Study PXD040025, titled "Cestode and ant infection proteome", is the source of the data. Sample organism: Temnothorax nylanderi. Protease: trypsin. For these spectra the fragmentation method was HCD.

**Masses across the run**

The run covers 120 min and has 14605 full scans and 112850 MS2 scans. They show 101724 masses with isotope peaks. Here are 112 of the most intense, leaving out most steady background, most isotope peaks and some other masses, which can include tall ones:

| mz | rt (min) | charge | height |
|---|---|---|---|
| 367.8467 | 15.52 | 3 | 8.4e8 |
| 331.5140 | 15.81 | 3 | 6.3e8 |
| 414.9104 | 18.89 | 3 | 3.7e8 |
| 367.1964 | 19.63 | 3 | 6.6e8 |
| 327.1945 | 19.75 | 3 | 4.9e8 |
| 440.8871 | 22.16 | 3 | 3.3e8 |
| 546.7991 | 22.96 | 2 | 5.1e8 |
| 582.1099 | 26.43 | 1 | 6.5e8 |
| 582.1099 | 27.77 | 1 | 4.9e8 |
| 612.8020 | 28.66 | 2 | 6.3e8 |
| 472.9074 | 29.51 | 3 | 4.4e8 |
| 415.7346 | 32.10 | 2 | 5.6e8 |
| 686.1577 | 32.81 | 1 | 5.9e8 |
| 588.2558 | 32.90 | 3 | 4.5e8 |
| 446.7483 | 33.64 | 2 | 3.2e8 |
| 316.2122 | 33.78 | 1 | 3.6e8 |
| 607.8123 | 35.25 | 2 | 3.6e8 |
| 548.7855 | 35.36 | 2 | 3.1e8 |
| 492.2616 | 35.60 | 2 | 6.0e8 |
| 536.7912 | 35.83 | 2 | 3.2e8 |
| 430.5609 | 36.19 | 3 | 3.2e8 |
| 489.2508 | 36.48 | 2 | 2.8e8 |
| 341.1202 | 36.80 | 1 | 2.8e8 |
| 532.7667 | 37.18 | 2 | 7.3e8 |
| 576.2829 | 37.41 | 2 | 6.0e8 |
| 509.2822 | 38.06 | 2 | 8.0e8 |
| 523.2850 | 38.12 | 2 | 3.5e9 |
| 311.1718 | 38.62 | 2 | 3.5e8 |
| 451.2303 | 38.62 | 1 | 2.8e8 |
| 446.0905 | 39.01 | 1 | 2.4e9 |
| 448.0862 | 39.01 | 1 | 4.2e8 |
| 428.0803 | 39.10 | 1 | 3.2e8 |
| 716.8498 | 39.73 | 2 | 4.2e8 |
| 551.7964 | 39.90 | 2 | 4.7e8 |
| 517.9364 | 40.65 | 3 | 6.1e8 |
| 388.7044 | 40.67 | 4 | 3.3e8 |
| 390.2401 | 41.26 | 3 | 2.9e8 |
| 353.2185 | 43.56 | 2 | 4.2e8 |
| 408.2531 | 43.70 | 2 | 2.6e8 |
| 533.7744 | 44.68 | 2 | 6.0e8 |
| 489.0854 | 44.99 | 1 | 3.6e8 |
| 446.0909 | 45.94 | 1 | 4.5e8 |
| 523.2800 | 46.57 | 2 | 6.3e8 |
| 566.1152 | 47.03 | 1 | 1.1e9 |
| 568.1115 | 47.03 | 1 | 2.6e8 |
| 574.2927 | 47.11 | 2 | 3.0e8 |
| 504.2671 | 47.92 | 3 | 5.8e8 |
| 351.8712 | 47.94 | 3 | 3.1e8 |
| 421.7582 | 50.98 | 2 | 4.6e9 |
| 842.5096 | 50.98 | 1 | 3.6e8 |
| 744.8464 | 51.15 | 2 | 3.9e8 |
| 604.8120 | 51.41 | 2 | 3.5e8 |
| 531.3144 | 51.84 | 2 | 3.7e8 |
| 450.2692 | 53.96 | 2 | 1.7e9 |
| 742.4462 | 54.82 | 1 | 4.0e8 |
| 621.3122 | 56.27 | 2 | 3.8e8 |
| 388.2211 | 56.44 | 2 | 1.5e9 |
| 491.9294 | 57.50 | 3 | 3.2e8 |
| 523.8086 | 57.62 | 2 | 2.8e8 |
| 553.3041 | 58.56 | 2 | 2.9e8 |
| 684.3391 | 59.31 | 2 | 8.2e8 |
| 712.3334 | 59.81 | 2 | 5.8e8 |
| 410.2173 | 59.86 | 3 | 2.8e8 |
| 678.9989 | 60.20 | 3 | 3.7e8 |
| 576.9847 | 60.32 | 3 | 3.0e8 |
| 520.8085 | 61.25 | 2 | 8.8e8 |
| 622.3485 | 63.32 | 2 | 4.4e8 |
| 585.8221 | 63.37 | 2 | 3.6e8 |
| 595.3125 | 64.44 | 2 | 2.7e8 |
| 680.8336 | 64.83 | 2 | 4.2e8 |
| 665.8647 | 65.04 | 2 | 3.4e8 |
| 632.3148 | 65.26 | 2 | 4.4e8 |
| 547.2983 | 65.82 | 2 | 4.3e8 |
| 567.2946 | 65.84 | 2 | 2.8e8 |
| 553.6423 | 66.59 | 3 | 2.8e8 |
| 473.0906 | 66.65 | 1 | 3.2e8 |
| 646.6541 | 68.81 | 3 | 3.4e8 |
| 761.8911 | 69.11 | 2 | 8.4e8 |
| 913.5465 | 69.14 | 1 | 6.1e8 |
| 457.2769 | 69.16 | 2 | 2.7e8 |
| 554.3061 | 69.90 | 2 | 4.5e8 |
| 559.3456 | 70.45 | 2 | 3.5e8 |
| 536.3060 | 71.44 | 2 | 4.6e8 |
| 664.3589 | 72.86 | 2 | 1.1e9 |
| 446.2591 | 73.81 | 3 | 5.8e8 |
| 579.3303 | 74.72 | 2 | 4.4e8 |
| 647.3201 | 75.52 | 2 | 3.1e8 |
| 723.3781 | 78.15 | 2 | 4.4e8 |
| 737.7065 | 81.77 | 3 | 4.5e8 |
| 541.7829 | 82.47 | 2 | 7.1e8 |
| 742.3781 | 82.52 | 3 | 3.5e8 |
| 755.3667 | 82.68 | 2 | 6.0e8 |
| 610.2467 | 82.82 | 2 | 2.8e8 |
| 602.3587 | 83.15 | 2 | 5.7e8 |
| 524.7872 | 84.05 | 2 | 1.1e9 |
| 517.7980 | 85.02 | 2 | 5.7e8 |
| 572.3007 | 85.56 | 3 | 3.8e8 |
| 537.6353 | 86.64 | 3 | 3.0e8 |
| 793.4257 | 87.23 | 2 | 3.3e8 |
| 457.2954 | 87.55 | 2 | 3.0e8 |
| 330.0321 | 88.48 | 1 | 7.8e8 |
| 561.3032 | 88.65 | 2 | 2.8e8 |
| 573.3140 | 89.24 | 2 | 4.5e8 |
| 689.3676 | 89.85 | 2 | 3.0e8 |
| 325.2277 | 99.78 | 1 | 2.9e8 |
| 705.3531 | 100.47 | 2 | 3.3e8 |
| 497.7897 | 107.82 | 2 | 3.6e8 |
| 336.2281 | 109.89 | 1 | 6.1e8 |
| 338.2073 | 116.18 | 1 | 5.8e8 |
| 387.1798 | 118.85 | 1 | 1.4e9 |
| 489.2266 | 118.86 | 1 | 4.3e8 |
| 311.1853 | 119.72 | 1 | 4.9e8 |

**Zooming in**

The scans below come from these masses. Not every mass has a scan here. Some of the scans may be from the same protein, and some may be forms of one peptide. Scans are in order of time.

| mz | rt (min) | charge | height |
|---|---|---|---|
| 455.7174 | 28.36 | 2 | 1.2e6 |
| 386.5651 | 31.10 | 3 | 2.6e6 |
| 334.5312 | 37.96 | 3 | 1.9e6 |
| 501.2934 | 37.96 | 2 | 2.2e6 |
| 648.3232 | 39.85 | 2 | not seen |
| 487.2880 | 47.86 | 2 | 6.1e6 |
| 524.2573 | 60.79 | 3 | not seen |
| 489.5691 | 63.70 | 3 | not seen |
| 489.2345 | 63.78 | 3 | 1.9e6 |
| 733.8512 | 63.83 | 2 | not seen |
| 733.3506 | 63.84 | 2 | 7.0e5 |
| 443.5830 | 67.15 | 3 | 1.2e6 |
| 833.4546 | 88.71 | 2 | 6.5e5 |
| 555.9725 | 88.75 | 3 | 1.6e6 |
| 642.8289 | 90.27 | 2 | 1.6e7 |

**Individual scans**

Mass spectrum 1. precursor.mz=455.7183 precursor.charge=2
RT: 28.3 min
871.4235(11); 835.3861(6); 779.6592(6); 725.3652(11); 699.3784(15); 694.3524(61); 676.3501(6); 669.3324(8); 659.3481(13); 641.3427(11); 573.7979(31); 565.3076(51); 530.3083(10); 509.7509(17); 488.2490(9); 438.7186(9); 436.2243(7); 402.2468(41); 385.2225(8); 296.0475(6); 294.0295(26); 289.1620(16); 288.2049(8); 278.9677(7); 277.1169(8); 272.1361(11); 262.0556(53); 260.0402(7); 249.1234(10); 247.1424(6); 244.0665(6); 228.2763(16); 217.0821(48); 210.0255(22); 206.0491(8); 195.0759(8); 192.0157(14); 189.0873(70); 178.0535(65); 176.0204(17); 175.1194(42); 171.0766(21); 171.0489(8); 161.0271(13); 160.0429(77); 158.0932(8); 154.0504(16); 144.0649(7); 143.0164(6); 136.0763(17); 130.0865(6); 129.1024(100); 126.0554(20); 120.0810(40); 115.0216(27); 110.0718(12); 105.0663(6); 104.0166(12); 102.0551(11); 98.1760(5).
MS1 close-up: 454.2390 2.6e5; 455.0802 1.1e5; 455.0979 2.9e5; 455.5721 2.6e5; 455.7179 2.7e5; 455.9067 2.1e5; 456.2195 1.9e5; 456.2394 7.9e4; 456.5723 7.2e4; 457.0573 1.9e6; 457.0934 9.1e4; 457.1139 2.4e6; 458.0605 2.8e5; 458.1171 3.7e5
Matched peaks:
175.1194,y1+
289.1620,y2+
402.2468,y3+
565.3076,y4+
694.3524,y5+
217.0821,b2+
158.0932,y1-NH3+
272.1361,y2-NH3+
385.2225,y3-NH3+
189.0873,a2+
102.0551,immonium E
136.0763,immonium Y
Peptide matches:
- SEEYLNR, very strong, 98%

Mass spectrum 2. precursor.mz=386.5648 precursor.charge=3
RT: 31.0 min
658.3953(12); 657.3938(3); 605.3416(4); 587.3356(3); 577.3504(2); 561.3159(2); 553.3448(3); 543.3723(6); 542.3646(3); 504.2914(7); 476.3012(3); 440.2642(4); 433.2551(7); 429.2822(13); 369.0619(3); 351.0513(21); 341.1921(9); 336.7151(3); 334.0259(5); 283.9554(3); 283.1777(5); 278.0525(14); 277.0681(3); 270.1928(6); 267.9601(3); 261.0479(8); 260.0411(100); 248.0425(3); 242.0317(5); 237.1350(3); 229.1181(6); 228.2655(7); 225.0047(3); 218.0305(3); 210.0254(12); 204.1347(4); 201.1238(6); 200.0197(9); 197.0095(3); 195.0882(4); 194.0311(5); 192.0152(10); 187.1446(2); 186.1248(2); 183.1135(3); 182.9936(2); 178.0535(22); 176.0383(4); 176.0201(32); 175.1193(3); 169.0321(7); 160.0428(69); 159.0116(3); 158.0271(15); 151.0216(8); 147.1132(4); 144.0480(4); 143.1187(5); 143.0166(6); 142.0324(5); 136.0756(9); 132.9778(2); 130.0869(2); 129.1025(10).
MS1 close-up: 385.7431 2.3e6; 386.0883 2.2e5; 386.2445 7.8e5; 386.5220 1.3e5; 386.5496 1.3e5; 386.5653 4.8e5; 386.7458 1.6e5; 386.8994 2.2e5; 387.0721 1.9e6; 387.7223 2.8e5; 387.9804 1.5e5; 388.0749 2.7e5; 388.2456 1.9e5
Matched peaks:
147.1132,y1+
204.1347,y2+
341.1921,y3+
440.2642,y4+
553.3448,y5+
270.1928,b2+
433.2551,b3+
504.2914,b4+
605.3416,b5+
129.1025,y1-H2O+
130.0869,y1-NH3+
186.1248,y2-H2O+
587.3356,b5-H2O+
476.3012,a4+
577.3504,a5+
136.0756,immonium Y
Peptide matches:
- RIYATLVHGK, weak, 45%
- RIYATIVHGK, weak, 45%

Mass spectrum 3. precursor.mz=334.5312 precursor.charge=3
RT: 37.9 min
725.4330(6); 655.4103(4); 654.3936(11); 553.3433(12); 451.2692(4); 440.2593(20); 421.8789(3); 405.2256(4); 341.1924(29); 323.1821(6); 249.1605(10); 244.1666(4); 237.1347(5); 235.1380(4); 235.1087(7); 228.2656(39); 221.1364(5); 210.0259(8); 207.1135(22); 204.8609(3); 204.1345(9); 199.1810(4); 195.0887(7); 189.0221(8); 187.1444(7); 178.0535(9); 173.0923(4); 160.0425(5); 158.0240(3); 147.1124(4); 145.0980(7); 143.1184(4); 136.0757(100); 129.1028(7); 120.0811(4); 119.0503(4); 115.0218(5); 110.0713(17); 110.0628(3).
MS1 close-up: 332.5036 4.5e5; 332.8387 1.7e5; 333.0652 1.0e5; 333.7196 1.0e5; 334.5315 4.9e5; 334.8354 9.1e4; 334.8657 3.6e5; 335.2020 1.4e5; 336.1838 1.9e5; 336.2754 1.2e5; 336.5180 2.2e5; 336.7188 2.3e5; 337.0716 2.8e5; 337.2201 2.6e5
Matched peaks:
147.1124,y1+
204.1345,y2+
341.1924,y3+
440.2593,y4+
553.3433,y5+
654.3936,y6+
725.4330,y7+
129.1028,y1-H2O+
323.1821,y3-H2O+
249.1605,a2+
145.0980,int(AT-CO)
173.0923,int(AT)
195.0887,int(HG)
207.1135,int(YA-CO)
235.1087,int(YA)
237.1347,int(VH)
110.0713,immonium H
136.0757,immonium Y
Peptide matches:
- IYATLVHGK, weak, 50%
- IYATIVHGK, weak, 50%

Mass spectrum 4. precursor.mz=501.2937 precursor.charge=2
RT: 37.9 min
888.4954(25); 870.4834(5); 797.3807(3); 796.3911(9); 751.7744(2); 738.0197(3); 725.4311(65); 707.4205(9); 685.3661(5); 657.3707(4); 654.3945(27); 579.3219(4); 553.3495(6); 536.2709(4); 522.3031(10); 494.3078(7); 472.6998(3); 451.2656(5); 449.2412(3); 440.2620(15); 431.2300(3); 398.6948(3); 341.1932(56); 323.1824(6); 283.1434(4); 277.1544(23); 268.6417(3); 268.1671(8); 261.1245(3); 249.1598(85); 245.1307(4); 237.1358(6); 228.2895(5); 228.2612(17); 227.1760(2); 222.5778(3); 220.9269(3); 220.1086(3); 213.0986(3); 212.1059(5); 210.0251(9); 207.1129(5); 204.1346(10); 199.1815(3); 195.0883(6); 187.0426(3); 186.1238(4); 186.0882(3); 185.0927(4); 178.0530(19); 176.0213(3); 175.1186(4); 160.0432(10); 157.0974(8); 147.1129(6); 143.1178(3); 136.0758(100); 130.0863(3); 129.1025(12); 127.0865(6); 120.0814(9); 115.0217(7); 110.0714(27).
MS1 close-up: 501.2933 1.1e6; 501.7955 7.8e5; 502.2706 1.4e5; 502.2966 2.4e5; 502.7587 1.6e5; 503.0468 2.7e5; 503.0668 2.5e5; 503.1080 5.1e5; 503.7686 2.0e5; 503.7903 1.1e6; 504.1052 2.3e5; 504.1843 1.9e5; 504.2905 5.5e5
Matched peaks:
147.1129,y1+
204.1346,y2+
341.1932,y3+
440.2620,y4+
553.3495,y5+
654.3945,y6+
725.4311,y7+
888.4954,y8+
277.1544,b2+
449.2412,b4+
129.1025,y1-H2O+
130.0863,y1-NH3+
186.1238,y2-H2O+
323.1824,y3-H2O+
707.4205,y7-H2O+
870.4834,y8-H2O+
431.2300,b4-H2O+
249.1598,a2+
195.0883,int(HG)
237.1358,int(VH)
451.2656,int(TLVH)
110.0714,immonium H
136.0758,immonium Y
Peptide matches:
- IYATLVHGK, weak, 50%
- IYATIVHGK, weak, 50%

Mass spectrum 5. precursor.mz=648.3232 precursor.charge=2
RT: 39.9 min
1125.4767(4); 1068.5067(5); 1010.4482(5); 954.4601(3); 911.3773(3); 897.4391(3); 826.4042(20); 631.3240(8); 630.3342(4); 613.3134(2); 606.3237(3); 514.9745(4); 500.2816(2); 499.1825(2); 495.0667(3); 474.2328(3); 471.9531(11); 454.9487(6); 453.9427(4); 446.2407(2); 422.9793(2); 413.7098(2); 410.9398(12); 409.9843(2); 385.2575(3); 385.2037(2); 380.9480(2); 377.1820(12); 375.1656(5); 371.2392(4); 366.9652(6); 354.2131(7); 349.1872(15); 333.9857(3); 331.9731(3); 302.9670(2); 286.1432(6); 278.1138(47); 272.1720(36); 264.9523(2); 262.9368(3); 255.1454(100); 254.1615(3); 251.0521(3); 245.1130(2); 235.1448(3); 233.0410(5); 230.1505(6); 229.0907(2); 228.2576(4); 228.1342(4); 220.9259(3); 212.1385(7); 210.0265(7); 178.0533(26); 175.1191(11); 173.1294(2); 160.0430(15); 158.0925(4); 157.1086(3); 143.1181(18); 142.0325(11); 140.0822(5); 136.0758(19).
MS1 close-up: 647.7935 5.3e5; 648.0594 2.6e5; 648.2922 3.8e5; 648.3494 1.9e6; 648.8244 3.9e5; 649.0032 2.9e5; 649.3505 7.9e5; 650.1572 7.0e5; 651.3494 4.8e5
Matched peaks:
175.1191,y1+
272.1720,y2+
385.2575,y3+
500.2816,y4+
826.4042,y7+
413.7098,y7++
897.4391,y8+
954.4601,y9+
1068.5067,y10+
228.1342,b2+
911.3773,b9+
157.1086,y1-H2O+
158.0925,y1-NH3+
254.1615,y2-H2O+
255.1454,y2-NH3+
Peptide matches:
- INNGAPNDDLPR, very strong, 99%

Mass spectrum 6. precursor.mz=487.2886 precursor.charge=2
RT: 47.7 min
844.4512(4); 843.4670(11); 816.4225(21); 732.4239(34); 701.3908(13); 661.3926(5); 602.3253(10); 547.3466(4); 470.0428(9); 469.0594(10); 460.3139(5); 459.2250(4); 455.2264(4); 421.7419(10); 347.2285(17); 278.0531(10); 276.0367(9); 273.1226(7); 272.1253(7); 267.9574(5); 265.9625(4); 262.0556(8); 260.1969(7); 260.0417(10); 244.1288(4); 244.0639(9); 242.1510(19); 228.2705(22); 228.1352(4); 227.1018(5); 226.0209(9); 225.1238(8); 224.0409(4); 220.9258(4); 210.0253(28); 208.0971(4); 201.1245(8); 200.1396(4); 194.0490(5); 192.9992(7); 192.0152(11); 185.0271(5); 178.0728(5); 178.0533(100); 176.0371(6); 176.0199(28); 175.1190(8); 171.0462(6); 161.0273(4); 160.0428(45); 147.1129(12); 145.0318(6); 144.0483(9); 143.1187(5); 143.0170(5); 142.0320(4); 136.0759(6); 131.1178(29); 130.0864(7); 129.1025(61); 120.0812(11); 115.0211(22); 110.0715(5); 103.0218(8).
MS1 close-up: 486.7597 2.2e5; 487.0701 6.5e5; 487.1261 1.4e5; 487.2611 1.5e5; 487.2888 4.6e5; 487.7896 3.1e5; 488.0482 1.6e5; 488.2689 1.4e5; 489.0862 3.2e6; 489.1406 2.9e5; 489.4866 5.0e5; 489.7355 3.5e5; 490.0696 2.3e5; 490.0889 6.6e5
Matched peaks:
147.1129,y1+
260.1969,y2+
347.2285,y3+
460.3139,y4+
547.3466,y5+
661.3926,y6+
732.4239,y7+
242.1510,b2+
129.1025,y1-H2O+
130.0864,y1-NH3+
843.4670,y8-NH3+
421.7419,y8-H2O++
225.1238,b2-NH3+
Peptide matches:
- LQANSISIK, very strong, 99%

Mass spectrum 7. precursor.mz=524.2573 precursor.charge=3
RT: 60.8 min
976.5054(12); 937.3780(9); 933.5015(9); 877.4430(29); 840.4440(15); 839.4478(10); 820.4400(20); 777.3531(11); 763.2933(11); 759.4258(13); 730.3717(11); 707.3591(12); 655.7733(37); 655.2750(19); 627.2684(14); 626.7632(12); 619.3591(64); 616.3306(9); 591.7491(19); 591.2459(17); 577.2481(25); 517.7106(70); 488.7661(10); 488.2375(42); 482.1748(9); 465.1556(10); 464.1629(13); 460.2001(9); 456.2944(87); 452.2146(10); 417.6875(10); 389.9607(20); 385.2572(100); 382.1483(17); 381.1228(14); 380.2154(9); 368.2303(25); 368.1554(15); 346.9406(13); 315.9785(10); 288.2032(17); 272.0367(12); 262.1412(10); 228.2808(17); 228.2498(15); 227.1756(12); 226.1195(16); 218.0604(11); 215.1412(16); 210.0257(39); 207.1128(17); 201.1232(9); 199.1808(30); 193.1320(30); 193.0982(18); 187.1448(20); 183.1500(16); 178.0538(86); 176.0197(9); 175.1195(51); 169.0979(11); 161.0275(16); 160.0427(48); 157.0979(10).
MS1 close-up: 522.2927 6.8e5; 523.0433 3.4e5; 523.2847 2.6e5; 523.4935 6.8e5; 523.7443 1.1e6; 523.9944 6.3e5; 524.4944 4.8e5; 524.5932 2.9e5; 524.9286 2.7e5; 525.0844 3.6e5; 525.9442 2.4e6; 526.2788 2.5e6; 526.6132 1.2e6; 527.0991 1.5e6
Matched peaks:
262.1412,y2+
488.2375,y4+
616.3306,y5+
730.3717,y6+
877.4430,y7+
976.5054,y8+
488.7661,y8++
218.0604,b2+
381.1228,b3+
482.1748,b4+
464.1629,b4-H2O+
577.2481,b5-H2O+
Peptide matches:
- C(cam)GYTLVFNKPEDK, strong, 90%

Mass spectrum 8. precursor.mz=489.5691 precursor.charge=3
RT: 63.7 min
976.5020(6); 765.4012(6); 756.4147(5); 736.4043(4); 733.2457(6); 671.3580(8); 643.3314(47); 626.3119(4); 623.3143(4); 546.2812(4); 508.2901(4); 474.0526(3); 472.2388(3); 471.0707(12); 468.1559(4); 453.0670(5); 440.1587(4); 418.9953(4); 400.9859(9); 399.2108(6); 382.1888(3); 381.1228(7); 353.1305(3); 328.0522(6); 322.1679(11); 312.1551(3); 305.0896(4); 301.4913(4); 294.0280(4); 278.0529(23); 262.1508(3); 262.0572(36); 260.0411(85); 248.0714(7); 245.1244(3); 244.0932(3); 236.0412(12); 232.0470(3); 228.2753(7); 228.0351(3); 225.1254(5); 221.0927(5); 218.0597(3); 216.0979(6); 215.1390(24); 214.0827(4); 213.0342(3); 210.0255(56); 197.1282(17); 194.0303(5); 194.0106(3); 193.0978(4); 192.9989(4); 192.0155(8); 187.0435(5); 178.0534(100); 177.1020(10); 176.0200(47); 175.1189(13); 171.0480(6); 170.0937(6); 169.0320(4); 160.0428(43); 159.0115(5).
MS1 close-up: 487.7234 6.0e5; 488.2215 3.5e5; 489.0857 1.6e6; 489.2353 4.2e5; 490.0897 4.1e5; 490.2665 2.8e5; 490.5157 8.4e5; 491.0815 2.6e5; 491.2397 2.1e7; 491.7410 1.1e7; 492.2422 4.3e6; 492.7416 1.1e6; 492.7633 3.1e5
Matched peaks:
175.1189,y1+
262.1508,y2+
399.2108,y3+
546.2812,y4+
643.3314,y5+
322.1679,y5++
756.4147,y6+
976.5020,y8+
245.1244,y2-NH3+
225.1254,b2-H2O+
312.1551,b3-H2O+
215.1390,a2+
Peptide matches:
- EISC(cam)GYIPFHSR via the M+1 peak, very strong, 99%

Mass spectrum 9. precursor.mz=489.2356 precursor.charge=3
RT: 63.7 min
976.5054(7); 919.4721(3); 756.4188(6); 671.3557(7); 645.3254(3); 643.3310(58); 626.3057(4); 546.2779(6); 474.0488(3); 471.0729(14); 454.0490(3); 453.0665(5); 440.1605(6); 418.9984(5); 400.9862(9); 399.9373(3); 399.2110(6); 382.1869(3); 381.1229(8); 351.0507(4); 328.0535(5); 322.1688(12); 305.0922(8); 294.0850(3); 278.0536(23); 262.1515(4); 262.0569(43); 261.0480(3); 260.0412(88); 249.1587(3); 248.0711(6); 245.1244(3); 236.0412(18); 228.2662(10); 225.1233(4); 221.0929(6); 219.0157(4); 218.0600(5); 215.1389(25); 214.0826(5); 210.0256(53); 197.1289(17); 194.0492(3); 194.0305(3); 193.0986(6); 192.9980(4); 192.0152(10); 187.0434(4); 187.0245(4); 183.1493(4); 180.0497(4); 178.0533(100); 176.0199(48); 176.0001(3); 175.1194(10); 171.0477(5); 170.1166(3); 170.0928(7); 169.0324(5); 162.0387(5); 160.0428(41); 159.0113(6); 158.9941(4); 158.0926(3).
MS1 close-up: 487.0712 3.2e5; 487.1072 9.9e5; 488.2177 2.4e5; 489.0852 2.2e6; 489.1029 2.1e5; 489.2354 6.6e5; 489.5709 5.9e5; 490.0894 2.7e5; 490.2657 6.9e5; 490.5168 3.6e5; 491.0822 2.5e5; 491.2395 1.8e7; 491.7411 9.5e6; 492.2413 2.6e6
Matched peaks:
175.1194,y1+
262.1515,y2+
399.2110,y3+
546.2779,y4+
643.3310,y5+
322.1688,y5++
756.4188,y6+
919.4721,y7+
976.5054,y8+
158.0926,y1-NH3+
245.1244,y2-NH3+
382.1869,y3-NH3+
626.3057,y5-NH3+
225.1233,b2-H2O+
215.1389,a2+
Peptide matches:
- EISC(cam)GYIPFHSR, very strong, 99%

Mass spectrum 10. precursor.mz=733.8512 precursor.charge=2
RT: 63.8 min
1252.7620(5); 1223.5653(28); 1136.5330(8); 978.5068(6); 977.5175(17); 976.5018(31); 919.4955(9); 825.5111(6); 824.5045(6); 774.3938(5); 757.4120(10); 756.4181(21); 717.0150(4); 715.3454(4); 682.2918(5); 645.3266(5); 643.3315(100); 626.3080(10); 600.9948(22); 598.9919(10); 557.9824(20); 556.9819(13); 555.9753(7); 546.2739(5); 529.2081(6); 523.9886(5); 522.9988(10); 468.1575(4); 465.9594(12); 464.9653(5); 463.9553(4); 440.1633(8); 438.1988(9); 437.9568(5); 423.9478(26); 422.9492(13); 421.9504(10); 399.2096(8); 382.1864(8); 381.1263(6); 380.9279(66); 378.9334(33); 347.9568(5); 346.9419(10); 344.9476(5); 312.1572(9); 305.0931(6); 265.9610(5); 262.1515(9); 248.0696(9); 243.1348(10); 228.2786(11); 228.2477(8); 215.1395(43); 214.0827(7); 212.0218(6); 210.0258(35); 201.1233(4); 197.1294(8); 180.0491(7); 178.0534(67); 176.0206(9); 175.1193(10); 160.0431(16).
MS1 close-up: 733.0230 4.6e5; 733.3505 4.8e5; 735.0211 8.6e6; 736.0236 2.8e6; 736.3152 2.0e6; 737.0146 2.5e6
Matched peaks:
175.1193,y1+
262.1515,y2+
399.2096,y3+
546.2739,y4+
643.3315,y5+
756.4181,y6+
976.5018,y8+
1136.5330,y9+
1223.5653,y10+
243.1348,b2+
382.1864,y3-NH3+
626.3080,y5-NH3+
312.1572,b3-H2O+
529.2081,b5-H2O+
215.1395,a2+
305.0931,int(SC(cam)G)
381.1263,int(C(cam)GY)
468.1575,int(SC(cam)GY)
Peptide matches:
- EISC(cam)GYIPFHSR via the M+1 peak, very strong, 99%

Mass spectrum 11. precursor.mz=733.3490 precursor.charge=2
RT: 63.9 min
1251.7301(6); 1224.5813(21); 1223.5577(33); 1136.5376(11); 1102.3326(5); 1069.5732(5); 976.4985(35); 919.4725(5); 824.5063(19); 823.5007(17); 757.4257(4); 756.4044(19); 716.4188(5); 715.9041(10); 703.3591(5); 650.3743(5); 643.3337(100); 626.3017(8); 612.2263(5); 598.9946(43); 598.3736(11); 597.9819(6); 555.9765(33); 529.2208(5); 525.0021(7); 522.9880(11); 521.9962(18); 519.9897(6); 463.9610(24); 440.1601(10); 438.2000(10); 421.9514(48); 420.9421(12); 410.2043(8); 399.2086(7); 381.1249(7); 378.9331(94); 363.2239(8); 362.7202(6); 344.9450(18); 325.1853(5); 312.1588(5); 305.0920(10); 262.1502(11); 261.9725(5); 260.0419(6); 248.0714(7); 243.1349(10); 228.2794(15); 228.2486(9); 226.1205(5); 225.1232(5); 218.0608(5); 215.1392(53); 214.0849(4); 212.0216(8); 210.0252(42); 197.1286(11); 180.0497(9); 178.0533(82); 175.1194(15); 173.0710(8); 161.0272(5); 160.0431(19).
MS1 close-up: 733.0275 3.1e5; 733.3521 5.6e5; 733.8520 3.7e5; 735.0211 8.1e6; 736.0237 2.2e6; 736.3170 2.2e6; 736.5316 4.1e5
The same neutral mass as scan 9, in a different charge state and at about the same time. The peaks in common include that scan's y1+, y2+, y3+, y5+, y6+, y7+ and y8+.
Matched peaks:
175.1194,y1+
262.1502,y2+
399.2086,y3+
643.3337,y5+
756.4044,y6+
919.4725,y7+
976.4985,y8+
1136.5376,y9+
1223.5577,y10+
243.1349,b2+
626.3017,y5-NH3+
225.1232,b2-H2O+
312.1588,b3-H2O+
215.1392,a2+
305.0920,int(SC(cam)G)
381.1249,int(C(cam)GY)
Peptide matches:
- EISC(cam)GYIPFHSR, very strong, 99%

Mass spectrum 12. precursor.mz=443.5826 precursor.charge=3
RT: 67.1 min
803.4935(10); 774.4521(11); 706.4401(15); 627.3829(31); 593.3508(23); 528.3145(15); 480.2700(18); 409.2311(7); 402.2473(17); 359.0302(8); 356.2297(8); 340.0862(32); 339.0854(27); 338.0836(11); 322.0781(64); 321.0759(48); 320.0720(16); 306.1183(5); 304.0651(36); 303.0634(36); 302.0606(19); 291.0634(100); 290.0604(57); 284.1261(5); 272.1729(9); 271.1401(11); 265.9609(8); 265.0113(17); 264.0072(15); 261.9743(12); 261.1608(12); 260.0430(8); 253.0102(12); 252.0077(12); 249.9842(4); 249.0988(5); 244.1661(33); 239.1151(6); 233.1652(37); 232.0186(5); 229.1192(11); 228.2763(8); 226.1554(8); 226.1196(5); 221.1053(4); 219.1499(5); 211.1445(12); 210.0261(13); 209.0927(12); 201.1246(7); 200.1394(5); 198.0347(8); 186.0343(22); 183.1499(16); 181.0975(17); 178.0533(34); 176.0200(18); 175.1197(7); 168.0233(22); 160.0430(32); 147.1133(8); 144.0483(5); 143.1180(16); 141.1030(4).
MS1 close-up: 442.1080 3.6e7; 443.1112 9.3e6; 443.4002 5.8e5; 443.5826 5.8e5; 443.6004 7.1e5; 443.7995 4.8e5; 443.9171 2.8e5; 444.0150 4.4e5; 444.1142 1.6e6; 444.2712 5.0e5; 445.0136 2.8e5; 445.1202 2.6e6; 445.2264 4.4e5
Matched peaks:
175.1197,y1+
272.1729,y2+
409.2311,y3+
480.2700,y4+
593.3508,y5+
706.4401,y6+
803.4935,y7+
402.2473,y7++
209.0927,b2-H2O+
Peptide matches:
- EPLDAPLLAHPR, strong, 90%

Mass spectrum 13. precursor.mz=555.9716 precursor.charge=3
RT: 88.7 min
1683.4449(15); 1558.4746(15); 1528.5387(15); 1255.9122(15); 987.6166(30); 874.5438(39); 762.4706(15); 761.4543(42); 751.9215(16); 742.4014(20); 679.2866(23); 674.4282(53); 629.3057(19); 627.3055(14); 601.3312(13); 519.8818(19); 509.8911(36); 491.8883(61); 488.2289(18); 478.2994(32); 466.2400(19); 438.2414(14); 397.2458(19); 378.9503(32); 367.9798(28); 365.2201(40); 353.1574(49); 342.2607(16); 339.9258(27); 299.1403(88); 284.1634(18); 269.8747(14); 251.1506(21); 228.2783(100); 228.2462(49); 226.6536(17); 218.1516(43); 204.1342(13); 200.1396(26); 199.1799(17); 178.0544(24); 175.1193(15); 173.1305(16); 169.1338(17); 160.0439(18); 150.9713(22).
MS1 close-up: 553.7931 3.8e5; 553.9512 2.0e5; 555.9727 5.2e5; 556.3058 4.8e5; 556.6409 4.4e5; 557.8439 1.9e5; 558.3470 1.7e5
Matched peaks:
218.1516,y2+
365.2201,y3+
478.2994,y4+
674.4282,y6+
761.4543,y7+
874.5438,y8+
987.6166,y9+
751.9215,y13++
679.2866,b5+
200.1396,y2-H2O+
488.2289,b8-NH3++
299.1403,a2+
284.1634,int(SPV)
353.1574,int(TNH)
397.2458,int(LSPV)
466.2400,int(TNHL)
Peptide matches:
- YYTNHLLSPVLFAK, very strong, 99%

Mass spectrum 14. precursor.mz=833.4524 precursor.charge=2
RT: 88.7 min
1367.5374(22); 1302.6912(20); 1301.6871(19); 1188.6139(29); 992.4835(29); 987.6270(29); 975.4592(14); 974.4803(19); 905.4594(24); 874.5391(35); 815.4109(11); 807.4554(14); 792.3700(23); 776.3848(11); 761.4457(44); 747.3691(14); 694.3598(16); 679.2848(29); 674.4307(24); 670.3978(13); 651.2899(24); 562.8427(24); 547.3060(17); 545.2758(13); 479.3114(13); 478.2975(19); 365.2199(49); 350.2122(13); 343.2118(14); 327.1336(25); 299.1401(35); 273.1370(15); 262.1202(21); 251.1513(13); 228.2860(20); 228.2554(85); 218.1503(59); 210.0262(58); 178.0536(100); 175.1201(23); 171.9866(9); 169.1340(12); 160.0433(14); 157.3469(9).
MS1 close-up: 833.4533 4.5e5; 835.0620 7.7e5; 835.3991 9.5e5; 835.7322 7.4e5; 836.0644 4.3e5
The same neutral mass as scan 13, at another charge and at about the same time. The peaks in common include that scan's b5+, y2+, y3+, y4+, y6+, y7+, y8+ and y9+.
Matched peaks:
218.1503,y2+
365.2199,y3+
478.2975,y4+
674.4307,y6+
761.4457,y7+
874.5391,y8+
987.6270,y9+
562.8427,y10++
670.3978,y12++
327.1336,b2+
679.2848,b5+
792.3700,b6+
905.4594,b7+
992.4835,b8+
545.2758,b9++
1188.6139,b10+
1301.6871,b11+
974.4803,b8-H2O+
975.4592,b8-NH3+
299.1401,a2+
651.2899,a5+
251.1513,int(HL)
1302.6912,b11+ isotope
Peptide matches:
- YYTNHLLSPVLFAK, very strong, 99%

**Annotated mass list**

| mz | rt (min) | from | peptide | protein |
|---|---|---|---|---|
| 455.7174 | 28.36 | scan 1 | SEEYLNR | Fatty acid synthase (A0A4S2KL25) |
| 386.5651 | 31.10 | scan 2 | RIYATLVHGK (I or L uncertain) | Fatty acid synthase (A0A4S2KL25) |
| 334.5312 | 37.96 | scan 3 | IYATLVHGK (I or L uncertain) | Fatty acid synthase (A0A4S2KL25) |
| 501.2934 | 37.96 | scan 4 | IYATLVHGK (I or L uncertain) | Fatty acid synthase (A0A4S2KL25) |
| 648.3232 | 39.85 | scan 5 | INNGAPNDDLPR | Fatty acid synthase (A0A4S2KL25) |
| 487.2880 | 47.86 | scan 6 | LQANSISIK | Fatty acid synthase (A0A4S2KL25) |
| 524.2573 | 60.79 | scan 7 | C(cam)GYTLVFNKPEDK | Ubiquitin-ribosomal protein eS31 fusion protein (A0A6J1QW10) |
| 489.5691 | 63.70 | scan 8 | EISC(cam)GYIPFHSR via the M+1 peak | Fatty acid synthase (A0A4S2KL25) |
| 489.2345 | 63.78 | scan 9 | EISC(cam)GYIPFHSR | Fatty acid synthase (A0A4S2KL25) |
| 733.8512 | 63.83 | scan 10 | EISC(cam)GYIPFHSR via the M+1 peak | Fatty acid synthase (A0A4S2KL25) |
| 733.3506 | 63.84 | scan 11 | EISC(cam)GYIPFHSR | Fatty acid synthase (A0A4S2KL25) |
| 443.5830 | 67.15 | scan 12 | EPLDAPLLAHPR | Fatty acid synthase (A0A4S2KL25) |
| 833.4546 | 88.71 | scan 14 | YYTNHLLSPVLFAK | Fatty acid synthase (A0A4S2KL25) |
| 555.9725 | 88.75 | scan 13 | YYTNHLLSPVLFAK | Fatty acid synthase (A0A4S2KL25) |
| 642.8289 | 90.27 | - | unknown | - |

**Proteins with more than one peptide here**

- Scans 1, 2, 3, 4, 5, 6, 8, 9, 10, 11, 12, 13 and 14: 8 peptides of Fatty acid synthase (DBV15_06603, A0A4S2KL25, Temnothorax longispinosus). These scans cover residues 3519-3528, 3690-3701, 3953-3973, 3982-3988, 4018-4031 and 4107-4118 of its 4386 residues.